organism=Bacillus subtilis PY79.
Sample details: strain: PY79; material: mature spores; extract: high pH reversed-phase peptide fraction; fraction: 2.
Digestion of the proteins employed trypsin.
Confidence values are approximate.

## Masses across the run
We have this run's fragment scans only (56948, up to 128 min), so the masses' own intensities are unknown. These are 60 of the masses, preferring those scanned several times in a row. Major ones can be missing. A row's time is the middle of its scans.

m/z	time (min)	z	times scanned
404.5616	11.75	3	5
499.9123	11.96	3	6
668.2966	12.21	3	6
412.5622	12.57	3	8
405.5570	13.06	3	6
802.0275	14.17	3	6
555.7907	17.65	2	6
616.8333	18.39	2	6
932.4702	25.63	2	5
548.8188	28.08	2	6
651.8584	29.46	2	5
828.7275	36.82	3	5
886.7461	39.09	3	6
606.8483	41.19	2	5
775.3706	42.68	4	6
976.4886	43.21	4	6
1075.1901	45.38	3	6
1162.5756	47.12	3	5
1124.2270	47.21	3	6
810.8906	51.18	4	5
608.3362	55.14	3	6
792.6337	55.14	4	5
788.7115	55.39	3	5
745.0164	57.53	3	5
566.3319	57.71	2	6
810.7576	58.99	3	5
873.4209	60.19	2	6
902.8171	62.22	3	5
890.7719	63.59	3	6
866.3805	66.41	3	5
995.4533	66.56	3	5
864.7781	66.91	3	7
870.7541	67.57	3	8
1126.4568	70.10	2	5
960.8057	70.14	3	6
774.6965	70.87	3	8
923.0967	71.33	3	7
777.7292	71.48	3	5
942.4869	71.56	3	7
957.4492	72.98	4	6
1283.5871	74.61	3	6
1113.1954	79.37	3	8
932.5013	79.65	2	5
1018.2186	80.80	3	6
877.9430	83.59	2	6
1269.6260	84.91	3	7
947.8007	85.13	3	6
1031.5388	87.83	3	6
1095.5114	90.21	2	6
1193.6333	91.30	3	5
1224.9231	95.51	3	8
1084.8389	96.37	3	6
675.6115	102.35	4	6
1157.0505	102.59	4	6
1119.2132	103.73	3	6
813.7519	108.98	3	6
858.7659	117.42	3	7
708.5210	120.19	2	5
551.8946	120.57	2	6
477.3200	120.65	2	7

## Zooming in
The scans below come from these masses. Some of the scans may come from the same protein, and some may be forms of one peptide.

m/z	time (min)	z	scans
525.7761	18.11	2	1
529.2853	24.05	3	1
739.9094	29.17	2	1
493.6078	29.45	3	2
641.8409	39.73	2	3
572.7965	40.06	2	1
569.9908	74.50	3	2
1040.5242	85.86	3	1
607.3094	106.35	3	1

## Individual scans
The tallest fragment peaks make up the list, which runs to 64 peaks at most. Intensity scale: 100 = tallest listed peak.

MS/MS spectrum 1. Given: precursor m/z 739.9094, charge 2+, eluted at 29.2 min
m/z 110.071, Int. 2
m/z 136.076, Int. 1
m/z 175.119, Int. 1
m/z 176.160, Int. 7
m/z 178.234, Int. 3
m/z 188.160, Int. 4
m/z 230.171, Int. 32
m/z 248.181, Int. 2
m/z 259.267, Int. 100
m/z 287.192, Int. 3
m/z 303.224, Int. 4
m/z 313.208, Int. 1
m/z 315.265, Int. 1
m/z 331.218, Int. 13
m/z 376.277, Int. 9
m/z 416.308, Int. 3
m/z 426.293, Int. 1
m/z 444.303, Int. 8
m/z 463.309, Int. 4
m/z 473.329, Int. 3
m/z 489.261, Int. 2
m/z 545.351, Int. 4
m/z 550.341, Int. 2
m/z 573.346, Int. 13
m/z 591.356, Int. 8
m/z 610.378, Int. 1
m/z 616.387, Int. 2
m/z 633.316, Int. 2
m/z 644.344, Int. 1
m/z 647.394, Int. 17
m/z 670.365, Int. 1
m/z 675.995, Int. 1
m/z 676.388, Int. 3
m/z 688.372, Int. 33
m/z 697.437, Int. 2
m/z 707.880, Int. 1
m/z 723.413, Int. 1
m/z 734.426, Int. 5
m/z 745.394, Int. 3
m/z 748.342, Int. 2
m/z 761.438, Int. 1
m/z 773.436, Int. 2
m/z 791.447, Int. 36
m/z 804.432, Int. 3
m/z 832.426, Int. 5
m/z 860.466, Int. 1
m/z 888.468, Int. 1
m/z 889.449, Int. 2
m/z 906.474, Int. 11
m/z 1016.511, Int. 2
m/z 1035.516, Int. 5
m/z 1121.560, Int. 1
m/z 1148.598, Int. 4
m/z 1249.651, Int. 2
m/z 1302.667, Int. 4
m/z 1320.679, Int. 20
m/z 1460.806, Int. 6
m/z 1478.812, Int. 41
Assigned peaks: 376.277 y1, 463.309 y2, 550.341 y3, 647.394 y4, 734.426 y5, 791.447 y6, 906.474 y7, 1035.516 y8, 1148.598 y9, 331.218 b1, 444.303 b2, 573.346 b3, 688.372 b4, 745.394 b5, 832.426 b6, 1016.511 b8, 773.436 y6-H2O, 888.468 y7-H2O, 889.449 y7-NH3, 426.293 b2-H2O, 670.365 b4-H2O, 303.224 a1, 416.308 a2, 545.351 a3, 804.432 a6, 1478.812 precursor, 230.171 whole tag
Matches:
1. [TMT6plex]-TLEN[Deamidated]GSPSSK[TMT6plex] (prob. 99%)

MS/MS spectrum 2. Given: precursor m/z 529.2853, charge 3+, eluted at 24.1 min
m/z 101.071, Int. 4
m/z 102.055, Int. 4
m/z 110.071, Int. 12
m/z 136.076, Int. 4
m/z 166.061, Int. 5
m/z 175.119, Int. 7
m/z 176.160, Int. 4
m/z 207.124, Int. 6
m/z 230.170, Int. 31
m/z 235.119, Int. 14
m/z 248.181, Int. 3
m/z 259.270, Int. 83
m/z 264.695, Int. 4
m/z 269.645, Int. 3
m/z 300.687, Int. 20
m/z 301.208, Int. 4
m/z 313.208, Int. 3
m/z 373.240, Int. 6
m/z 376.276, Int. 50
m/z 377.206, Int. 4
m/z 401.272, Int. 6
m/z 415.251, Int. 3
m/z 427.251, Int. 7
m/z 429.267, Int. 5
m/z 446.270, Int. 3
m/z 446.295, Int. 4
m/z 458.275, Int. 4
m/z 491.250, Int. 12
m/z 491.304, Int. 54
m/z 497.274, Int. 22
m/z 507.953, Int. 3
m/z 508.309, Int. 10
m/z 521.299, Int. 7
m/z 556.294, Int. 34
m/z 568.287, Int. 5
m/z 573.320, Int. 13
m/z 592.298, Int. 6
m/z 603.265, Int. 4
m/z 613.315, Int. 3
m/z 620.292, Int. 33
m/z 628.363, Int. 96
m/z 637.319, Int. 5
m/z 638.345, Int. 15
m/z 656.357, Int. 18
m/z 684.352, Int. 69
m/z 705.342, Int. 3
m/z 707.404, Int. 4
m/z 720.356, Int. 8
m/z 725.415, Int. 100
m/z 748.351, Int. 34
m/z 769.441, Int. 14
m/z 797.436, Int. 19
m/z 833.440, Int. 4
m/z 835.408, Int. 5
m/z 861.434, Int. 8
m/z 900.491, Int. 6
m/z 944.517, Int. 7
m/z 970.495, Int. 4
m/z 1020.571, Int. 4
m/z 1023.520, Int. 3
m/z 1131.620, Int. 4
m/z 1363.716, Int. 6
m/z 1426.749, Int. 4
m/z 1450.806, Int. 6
Assigned peaks: 376.276 y1, 491.304 y2, 628.363 y3, 725.415 y4, 377.206 b1, 491.250 b2, 620.292 b3, 748.351 b4, 861.434 b5, 707.404 y4-H2O, 427.251 b2-CH4SO, 556.294 b3-CH4SO, 603.265 b3-NH3, 684.352 b4-CH4SO, 797.436 b5-CH4SO, 592.298 a3, 720.356 a4, 833.440 a5, 507.953 precursor-CH4SO^3, 207.124 int(PH-CO), 235.119 int(PH), 101.071 Imm-Q, 102.055 Imm-E, 110.071 Imm-H, 230.170 whole tag
Matches:
1. [TMT6plex]-M[Oxidation]NEQIPHDK[TMT6plex] (prob. 99%)

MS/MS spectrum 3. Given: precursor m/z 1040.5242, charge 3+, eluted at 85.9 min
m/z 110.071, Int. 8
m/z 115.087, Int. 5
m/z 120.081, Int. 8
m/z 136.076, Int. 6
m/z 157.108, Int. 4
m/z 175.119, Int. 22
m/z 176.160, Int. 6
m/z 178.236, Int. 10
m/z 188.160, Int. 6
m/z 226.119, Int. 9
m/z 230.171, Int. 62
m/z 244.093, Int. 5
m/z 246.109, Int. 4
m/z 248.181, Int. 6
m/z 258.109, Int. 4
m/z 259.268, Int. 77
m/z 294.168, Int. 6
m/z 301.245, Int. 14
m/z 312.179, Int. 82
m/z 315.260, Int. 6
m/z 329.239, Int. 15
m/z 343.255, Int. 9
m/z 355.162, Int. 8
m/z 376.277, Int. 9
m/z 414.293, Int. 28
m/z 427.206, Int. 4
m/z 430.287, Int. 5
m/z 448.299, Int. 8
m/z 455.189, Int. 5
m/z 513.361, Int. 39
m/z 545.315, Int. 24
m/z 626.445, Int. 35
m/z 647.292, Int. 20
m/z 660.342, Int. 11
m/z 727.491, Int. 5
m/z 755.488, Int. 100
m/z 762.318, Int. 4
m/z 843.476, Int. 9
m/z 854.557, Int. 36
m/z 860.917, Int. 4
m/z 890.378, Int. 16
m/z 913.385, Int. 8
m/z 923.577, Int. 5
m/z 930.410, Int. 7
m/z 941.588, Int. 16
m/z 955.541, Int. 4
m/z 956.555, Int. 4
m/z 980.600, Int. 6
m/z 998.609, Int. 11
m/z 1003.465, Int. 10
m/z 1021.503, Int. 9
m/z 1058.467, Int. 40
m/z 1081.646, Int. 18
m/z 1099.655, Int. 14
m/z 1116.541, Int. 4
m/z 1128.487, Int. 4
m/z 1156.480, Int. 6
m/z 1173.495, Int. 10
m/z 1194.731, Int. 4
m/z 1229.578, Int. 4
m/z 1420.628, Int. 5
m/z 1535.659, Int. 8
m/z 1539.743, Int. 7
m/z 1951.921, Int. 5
Assigned peaks: 175.119 y1, 312.179 y2, 427.206 y3, 647.292 y5, 762.318 y6, 890.378 y8, 1003.465 y9, 1116.541 y10, 343.255 b1, 414.293 b2, 513.361 b3, 626.445 b4, 755.488 b5, 854.557 b6, 941.588 b7, 998.609 b8, 1099.655 b9, 157.108 y1-H2O, 294.168 y2-H2O, 923.577 b7-H2O, 980.600 b8-H2O, 1081.646 b9-H2O, 1194.731 b10-H2O, 315.260 a1, 727.491 a5, 244.093 int(QD), 246.109 int(SGT), 110.071 Imm-H, 136.076 Imm-Y, 230.171 whole tag
Matches:
1. [TMT6plex]-IAVLEVSGTIQDNGDSSSLLGADGYN[Deamidated]HR isolated at M+1 (prob. 85%)
2. [TMT6plex]-IAVLEVSGTIQDN[Deamidated]GDSSSLLGADGYN[Deamidated]HR (prob. 5%)
A deamidated peptide is hard to tell from a heavier isotope of the unmodified one.

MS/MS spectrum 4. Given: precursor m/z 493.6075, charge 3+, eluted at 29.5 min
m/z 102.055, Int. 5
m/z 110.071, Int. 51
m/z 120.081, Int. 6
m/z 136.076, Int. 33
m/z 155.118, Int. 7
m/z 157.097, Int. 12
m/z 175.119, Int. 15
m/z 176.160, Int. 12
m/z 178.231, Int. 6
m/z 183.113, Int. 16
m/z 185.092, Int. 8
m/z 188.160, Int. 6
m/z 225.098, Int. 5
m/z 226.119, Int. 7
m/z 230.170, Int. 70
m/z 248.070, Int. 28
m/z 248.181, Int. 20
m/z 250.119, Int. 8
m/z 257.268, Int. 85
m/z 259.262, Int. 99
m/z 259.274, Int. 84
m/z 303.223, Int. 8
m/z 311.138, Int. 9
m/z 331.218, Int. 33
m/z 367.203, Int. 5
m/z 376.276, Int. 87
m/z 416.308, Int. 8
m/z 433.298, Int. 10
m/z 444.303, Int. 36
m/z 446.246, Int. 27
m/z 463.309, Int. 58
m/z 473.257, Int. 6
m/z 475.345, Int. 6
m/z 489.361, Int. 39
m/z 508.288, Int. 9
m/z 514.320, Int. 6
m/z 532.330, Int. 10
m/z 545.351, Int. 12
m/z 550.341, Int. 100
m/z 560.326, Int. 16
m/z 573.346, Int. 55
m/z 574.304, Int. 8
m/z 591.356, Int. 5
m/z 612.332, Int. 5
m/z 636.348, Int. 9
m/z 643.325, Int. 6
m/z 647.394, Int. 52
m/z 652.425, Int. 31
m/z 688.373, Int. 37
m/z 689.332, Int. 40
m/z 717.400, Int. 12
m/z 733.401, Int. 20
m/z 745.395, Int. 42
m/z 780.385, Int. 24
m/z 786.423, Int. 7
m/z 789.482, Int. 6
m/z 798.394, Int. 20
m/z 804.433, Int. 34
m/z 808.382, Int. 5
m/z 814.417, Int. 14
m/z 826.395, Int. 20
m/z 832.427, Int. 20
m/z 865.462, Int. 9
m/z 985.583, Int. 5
The same neutral mass as scan 1, at another charge and at about the same time. The peaks in common include that scan's b3, b4, b5, b6, y1, y2, y3 and y4.
Assigned peaks: 376.276 y1, 463.309 y2, 550.341 y3, 647.394 y4, 331.218 b1, 444.303 b2, 573.346 b3, 688.373 b4, 745.395 b5, 832.427 b6, 532.330 y3-H2O, 717.400 y5-NH3, 814.417 b6-H2O, 303.223 a1, 416.308 a2, 545.351 a3, 804.433 a6, 102.055 Imm-E, 230.170 whole tag
Matches:
1. [TMT6plex]-TLEN[Deamidated]GSPSSK[TMT6plex] (prob. 99%)

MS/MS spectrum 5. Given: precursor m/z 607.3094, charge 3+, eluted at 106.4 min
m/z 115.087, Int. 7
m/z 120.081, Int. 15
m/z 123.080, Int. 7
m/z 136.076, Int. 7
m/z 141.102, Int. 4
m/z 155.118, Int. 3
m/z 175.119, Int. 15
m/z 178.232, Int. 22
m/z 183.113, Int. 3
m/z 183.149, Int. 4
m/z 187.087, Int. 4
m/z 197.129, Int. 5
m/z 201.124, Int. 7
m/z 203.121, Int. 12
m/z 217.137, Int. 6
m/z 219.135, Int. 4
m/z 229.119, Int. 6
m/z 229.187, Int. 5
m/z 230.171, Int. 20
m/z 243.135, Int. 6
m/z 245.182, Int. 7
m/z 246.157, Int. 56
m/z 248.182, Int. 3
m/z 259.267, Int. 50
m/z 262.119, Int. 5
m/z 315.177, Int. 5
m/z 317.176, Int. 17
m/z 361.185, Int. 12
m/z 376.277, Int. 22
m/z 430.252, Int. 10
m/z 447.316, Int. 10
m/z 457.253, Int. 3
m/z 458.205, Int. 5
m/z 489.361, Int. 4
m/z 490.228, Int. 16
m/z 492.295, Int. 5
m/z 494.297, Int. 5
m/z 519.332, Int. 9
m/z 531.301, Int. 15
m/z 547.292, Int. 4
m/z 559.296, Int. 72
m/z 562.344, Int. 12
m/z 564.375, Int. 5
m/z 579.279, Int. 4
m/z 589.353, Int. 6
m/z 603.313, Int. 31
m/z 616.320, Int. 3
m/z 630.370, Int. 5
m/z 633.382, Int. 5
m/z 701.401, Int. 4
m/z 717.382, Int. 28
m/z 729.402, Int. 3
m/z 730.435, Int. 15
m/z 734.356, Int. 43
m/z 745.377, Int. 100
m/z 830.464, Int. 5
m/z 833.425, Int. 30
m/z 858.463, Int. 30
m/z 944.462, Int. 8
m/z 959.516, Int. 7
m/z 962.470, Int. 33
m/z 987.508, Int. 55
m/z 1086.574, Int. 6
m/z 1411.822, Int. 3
Assigned peaks: 175.119 y1, 246.157 y2, 361.185 y3, 490.228 y4, 603.313 y5, 734.356 y6, 833.425 y7, 962.470 y8, 430.252 b2, 559.296 b3, 745.377 b4, 858.463 b5, 987.508 b6, 1086.574 b7, 944.462 y8-H2O, 531.301 a3, 717.382 a4, 830.464 a5, 959.516 a6, 201.124 int(EV-CO), 229.119 int(EV), 243.135 int(IE), 230.171 whole tag
Matches:
1. [TMT6plex]-AEEWIEVMIEDAR (prob. 99%)

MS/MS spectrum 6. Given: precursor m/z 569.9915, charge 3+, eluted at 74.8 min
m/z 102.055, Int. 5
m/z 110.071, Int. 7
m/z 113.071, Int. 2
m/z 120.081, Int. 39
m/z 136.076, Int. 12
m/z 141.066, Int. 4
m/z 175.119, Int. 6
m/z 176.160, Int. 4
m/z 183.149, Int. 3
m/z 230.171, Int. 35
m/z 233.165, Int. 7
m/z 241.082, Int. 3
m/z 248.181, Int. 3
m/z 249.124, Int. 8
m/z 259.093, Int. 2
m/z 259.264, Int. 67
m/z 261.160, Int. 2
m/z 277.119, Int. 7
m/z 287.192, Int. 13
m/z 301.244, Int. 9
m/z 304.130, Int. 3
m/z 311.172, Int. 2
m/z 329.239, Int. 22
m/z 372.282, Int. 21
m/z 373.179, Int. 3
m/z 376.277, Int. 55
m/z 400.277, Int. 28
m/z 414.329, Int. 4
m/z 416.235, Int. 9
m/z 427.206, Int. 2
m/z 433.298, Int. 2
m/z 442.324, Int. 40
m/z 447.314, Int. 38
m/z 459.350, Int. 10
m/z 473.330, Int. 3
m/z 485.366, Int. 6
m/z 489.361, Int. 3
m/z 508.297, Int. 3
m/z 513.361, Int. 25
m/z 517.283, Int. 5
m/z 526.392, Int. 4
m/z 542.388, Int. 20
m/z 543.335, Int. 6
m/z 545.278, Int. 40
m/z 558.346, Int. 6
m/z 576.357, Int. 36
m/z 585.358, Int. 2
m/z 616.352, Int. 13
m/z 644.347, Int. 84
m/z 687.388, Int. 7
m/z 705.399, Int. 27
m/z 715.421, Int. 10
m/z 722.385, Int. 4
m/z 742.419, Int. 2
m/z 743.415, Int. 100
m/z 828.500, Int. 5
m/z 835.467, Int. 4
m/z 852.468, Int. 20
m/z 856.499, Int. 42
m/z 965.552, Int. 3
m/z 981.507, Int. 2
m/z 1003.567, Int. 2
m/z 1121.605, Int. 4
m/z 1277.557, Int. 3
Assigned peaks: 376.277 y1, 447.314 y2, 576.357 y3, 705.399 y4, 852.468 y5, 965.552 y6, 416.235 b2, 545.278 b3, 644.347 b4, 743.415 b5, 856.499 b6, 1003.567 b7, 558.346 y3-H2O, 687.388 y4-H2O, 517.283 a3, 616.352 a4, 715.421 a5, 828.500 a6, 233.165 int(LF-CO), 241.082 int(EE-H2O), 249.124 int(FE-CO), 259.093 int(EE), 261.160 int(LF), 277.119 int(FE), 102.055 Imm-E, 120.081 Imm-F, 230.171 whole tag
Matches:
1. [TMT6plex]-ADEVVLFEEAK[TMT6plex] (prob. 99%)

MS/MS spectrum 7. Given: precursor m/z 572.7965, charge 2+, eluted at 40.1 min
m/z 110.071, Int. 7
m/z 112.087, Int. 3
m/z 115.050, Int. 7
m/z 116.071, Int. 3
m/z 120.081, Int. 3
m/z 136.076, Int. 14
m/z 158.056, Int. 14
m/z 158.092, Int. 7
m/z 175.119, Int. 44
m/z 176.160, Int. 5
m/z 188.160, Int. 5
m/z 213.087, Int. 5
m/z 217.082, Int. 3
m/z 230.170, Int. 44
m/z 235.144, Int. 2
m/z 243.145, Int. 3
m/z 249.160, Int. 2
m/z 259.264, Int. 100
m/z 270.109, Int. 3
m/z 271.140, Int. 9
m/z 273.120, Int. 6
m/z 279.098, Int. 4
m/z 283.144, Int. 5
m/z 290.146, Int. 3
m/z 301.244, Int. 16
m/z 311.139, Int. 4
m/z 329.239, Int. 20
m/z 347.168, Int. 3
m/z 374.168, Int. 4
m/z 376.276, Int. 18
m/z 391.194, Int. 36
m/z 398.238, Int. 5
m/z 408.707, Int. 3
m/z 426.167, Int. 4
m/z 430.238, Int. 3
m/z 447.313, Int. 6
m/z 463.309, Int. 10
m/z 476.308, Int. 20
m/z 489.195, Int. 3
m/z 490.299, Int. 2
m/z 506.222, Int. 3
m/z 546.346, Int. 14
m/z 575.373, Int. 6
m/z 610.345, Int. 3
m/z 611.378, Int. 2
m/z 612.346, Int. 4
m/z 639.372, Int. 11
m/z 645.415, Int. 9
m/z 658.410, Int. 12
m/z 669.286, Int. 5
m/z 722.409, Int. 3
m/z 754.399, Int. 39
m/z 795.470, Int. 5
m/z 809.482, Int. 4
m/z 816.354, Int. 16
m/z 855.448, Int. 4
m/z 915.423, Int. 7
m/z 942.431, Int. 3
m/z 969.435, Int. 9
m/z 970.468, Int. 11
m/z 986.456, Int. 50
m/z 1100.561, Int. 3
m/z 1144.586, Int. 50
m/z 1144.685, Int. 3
Assigned peaks: 175.119 y1, 290.146 y2, 391.194 y3, 506.222 y4, 669.286 y5, 816.354 y6, 329.239 b1, 476.308 b2, 639.372 b3, 754.399 b4, 855.448 b5, 970.468 b6, 158.092 y1-NH3, 273.120 y2-NH3, 374.168 y3-NH3, 489.195 y4-NH3, 301.244 a1, 611.378 a3, 1144.586 precursor, 426.167 int(FYD), 112.087 Imm-R-NH3, 120.081 Imm-F, 136.076 Imm-Y, 230.170 whole tag
Matches:
1. [TMT6plex]-VFYDTDR (prob. 99%)

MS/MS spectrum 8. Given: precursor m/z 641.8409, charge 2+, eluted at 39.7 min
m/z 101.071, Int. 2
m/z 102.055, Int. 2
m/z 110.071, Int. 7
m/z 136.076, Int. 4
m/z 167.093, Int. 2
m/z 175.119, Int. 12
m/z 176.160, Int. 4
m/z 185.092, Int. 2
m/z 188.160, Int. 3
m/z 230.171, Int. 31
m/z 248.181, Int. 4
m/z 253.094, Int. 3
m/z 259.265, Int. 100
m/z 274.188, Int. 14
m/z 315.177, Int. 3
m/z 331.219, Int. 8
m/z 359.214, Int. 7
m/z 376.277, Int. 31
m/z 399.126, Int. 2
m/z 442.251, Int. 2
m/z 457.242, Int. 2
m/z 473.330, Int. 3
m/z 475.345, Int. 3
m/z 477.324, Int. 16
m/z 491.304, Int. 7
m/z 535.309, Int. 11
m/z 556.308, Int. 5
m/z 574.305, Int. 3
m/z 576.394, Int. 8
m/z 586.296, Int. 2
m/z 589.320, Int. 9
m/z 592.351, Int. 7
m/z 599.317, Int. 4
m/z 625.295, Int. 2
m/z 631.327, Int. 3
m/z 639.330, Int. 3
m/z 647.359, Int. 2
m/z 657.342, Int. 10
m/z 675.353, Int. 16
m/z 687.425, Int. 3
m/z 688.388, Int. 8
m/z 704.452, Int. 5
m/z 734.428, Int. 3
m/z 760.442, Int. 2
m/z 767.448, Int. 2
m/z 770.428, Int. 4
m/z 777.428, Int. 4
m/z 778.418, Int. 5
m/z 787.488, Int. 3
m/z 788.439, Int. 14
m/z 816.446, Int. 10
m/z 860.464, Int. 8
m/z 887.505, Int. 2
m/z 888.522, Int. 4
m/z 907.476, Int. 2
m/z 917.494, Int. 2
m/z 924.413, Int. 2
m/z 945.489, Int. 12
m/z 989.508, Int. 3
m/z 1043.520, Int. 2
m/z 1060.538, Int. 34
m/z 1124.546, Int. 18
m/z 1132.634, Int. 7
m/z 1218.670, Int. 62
Assigned peaks: 175.119 y1, 274.188 y2, 777.428 y6, 359.214 b1, 860.464 y7-CH4SO, 442.251 b2-CH4SO, 589.320 b3-CH4SO, 688.388 b4-CH4SO, 816.446 b5-CH4SO, 945.489 b6-CH4SO, 331.219 a1, 101.071 Imm-Q, 102.055 Imm-E, 230.171 whole tag
Matches:
1. [TMT6plex]-EM[Oxidation]FVQEVR (prob. 90%)

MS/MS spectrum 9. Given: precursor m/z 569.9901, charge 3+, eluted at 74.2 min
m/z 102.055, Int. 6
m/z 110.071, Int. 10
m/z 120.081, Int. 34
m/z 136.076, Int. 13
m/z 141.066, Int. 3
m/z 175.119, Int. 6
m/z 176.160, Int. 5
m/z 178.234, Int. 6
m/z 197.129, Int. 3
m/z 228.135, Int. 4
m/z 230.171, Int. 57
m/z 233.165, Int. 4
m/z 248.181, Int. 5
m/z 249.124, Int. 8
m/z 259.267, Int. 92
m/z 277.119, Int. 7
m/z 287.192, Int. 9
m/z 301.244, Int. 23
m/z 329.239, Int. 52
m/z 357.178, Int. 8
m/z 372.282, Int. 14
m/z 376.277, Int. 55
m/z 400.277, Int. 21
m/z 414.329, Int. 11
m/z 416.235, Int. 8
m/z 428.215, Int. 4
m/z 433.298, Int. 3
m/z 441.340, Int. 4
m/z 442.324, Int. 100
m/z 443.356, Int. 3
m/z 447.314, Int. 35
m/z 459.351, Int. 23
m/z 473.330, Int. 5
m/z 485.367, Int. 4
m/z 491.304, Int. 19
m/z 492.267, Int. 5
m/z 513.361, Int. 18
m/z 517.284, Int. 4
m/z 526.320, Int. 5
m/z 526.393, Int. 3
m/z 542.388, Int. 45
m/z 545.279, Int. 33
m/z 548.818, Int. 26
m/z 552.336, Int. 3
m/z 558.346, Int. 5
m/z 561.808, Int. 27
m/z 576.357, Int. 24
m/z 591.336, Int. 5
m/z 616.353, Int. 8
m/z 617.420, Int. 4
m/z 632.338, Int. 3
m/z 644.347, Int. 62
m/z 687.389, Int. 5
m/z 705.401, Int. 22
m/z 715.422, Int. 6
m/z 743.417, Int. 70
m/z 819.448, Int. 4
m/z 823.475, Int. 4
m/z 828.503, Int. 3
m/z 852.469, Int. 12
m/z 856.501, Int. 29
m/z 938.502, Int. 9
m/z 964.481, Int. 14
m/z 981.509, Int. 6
Same precursor as scan 6. Shared peaks include that scan's b4, b5, b6, y1, y2, y3, y4 and y5.
Assigned peaks: 376.277 y1, 447.314 y2, 576.357 y3, 705.401 y4, 852.469 y5, 416.235 b2, 545.279 b3, 644.347 b4, 743.417 b5, 856.501 b6, 558.346 y3-H2O, 687.389 y4-H2O, 517.284 a3, 616.353 a4, 715.422 a5, 828.503 a6, 102.055 Imm-E, 120.081 Imm-F, 230.171 whole tag
Matches:
1. [TMT6plex]-ADEVVLFEEAK[TMT6plex] (prob. 99%)

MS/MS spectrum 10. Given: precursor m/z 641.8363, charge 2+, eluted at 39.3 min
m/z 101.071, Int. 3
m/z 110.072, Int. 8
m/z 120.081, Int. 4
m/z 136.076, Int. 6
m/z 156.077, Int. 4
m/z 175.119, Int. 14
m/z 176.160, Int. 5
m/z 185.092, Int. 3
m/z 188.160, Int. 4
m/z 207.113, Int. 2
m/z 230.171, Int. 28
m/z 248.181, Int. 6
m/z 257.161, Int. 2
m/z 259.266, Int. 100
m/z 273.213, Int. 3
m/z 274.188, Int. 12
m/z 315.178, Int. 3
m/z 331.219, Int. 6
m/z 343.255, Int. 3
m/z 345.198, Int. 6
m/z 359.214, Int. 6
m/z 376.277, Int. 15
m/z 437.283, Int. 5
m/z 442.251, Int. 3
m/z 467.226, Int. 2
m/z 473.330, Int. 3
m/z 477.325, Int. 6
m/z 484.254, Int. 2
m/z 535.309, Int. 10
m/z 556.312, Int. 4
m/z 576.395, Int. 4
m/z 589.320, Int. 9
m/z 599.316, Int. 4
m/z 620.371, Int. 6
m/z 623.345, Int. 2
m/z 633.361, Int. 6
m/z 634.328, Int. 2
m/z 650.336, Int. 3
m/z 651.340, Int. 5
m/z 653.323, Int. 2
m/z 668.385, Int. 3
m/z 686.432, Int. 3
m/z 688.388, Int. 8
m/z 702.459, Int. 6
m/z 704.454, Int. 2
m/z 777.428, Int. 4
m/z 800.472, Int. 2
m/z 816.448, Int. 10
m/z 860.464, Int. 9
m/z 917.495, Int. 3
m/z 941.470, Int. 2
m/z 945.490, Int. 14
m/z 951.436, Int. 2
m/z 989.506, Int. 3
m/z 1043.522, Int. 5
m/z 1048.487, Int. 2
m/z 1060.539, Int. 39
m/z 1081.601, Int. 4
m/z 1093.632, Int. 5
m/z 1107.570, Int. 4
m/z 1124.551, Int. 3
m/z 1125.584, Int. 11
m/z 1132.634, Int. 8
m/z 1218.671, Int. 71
Same precursor as scan 8 and at about the same time. Shared peaks include scan 8's b1, y1, y2 and y6.
Assigned peaks: 175.119 y1, 274.188 y2, 777.428 y6, 359.214 b1, 653.323 b3, 257.161 y2-NH3, 860.464 y7-CH4SO, 442.251 b2-CH4SO, 589.320 b3-CH4SO, 688.388 b4-CH4SO, 816.448 b5-CH4SO, 945.490 b6-CH4SO, 331.219 a1, 101.071 Imm-Q, 120.081 Imm-F, 230.171 whole tag
Matches:
1. [TMT6plex]-EM[Oxidation]FVQEVR (prob. 90%)
Looks chimeric with: [TMT6plex]-LITENPPDR (2+), giving 484.254 y4, 686.432 b4, 800.472 b5, 941.470 y8

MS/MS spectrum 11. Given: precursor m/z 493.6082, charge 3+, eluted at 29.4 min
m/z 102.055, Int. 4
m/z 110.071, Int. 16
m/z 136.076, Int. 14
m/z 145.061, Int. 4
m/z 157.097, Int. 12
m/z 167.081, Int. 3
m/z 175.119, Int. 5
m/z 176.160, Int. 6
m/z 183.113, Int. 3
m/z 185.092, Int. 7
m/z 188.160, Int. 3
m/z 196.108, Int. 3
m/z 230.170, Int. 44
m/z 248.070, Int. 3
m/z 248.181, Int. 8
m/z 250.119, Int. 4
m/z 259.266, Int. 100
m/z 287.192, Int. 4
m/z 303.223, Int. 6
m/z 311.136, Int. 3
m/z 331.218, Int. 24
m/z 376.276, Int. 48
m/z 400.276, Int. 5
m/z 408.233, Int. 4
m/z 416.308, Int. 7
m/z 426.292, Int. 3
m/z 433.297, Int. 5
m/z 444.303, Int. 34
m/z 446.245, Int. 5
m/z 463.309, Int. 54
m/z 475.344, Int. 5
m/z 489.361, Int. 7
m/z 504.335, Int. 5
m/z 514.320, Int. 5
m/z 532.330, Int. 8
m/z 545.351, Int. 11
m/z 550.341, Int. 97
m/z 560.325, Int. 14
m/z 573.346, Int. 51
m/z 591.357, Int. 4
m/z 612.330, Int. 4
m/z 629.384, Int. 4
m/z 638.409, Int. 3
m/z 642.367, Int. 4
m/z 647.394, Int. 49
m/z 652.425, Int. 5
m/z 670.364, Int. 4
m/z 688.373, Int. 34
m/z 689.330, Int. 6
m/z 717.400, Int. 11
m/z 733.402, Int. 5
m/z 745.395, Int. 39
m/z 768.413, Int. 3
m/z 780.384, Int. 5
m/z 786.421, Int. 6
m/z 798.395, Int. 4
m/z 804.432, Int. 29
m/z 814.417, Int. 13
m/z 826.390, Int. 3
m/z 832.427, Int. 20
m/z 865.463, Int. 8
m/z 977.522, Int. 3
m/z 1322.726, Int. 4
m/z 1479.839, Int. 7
Same neutral mass as scan 1, at another charge and at about the same time. The peaks in common include scan 1's b3, b4, b5, b6, y1, y2, y3 and y4.
Assigned peaks: 376.276 y1, 463.309 y2, 550.341 y3, 647.394 y4, 331.218 b1, 444.303 b2, 573.346 b3, 688.373 b4, 745.395 b5, 832.427 b6, 532.330 y3-H2O, 629.384 y4-H2O, 717.400 y5-NH3, 426.292 b2-H2O, 670.364 b4-H2O, 814.417 b6-H2O, 303.223 a1, 416.308 a2, 545.351 a3, 804.432 a6, 145.061 int(GS), 157.097 int(SP-CO), 167.081 int(SP-H2O), 185.092 int(SP), 102.055 Imm-E, 230.170 whole tag
Matches:
1. [TMT6plex]-TLEN[Deamidated]GSPSSK[TMT6plex] (prob. 99%)

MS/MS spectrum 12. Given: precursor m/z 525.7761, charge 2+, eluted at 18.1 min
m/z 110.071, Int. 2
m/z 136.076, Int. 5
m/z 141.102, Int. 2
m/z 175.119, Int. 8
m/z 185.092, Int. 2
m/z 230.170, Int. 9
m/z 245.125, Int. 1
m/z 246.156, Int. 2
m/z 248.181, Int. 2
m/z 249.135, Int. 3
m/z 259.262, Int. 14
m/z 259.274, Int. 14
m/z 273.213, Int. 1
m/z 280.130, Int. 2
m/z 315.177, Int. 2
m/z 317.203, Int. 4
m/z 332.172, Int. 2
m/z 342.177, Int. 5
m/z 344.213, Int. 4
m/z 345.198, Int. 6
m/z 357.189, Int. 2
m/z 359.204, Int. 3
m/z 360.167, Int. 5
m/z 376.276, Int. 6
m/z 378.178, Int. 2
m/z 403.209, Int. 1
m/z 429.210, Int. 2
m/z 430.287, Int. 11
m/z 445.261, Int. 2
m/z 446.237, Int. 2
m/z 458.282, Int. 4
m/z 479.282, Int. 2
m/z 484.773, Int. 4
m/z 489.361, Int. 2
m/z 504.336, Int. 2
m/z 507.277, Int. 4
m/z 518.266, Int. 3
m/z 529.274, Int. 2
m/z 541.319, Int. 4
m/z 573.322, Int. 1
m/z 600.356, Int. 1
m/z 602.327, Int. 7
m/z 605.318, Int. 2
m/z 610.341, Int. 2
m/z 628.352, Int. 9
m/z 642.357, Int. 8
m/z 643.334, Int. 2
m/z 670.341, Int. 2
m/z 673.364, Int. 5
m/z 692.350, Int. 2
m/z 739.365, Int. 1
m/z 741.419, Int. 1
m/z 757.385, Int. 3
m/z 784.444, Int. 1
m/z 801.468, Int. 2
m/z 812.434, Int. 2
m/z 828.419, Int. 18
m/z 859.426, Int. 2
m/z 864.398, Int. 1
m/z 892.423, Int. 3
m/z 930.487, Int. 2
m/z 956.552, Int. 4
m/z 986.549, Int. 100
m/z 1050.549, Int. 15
Assigned peaks: 175.119 y1, 359.204 y3, 446.237 y4, 345.198 b1, 458.282 b2, 605.318 b3, 692.350 b4, 245.125 y2-NH3, 342.177 y3-NH3, 429.210 y4-NH3, 529.274 y5-CH4SO, 642.357 y6-CH4SO, 541.319 b3-CH4SO, 628.352 b4-CH4SO, 812.434 b6-CH4SO, 317.203 a1, 430.287 a2, 1050.549 precursor, 230.170 whole tag
Matches:
1. [TMT6plex]-DIM[Oxidation]SPSR (prob. 90%)

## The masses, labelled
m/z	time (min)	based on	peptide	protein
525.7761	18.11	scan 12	[TMT6plex]-DIM[Oxidation]SPSR	sppA
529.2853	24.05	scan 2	[TMT6plex]-M[Oxidation]NEQIPHDK[TMT6plex]	cypC
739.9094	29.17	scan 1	[TMT6plex]-TLEN[Deamidated]GSPSSK[TMT6plex]	sppA
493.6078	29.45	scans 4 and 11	[TMT6plex]-TLEN[Deamidated]GSPSSK[TMT6plex]	sppA
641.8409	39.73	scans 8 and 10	[TMT6plex]-EM[Oxidation]FVQEVR	cypC
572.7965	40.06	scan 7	[TMT6plex]-VFYDTDR	cypC
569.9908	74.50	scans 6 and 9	[TMT6plex]-ADEVVLFEEAK[TMT6plex]	cypC
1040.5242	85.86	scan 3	[TMT6plex]-IAVLEVSGTIQDNGDSSSLLGADGYN[Deamidated]HR isolated at M+1	sppA
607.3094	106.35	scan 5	[TMT6plex]-AEEWIEVMIEDAR	cypC

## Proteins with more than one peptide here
- Scans 1, 3, 4, 11 and 12: 3 peptides of Putative signal peptide peptidase SppA (sppA, O34525). These scans cover residues 50-87 and 200-206 of its 335 residues.
- Scans 2, 5, 6, 7, 8, 9 and 10: 5 peptides of Fatty-acid peroxygenase (cypC, O31440). These scans cover residues 1-9, 57-63, 129-139, 190-202 and 277-284 of its 417 residues.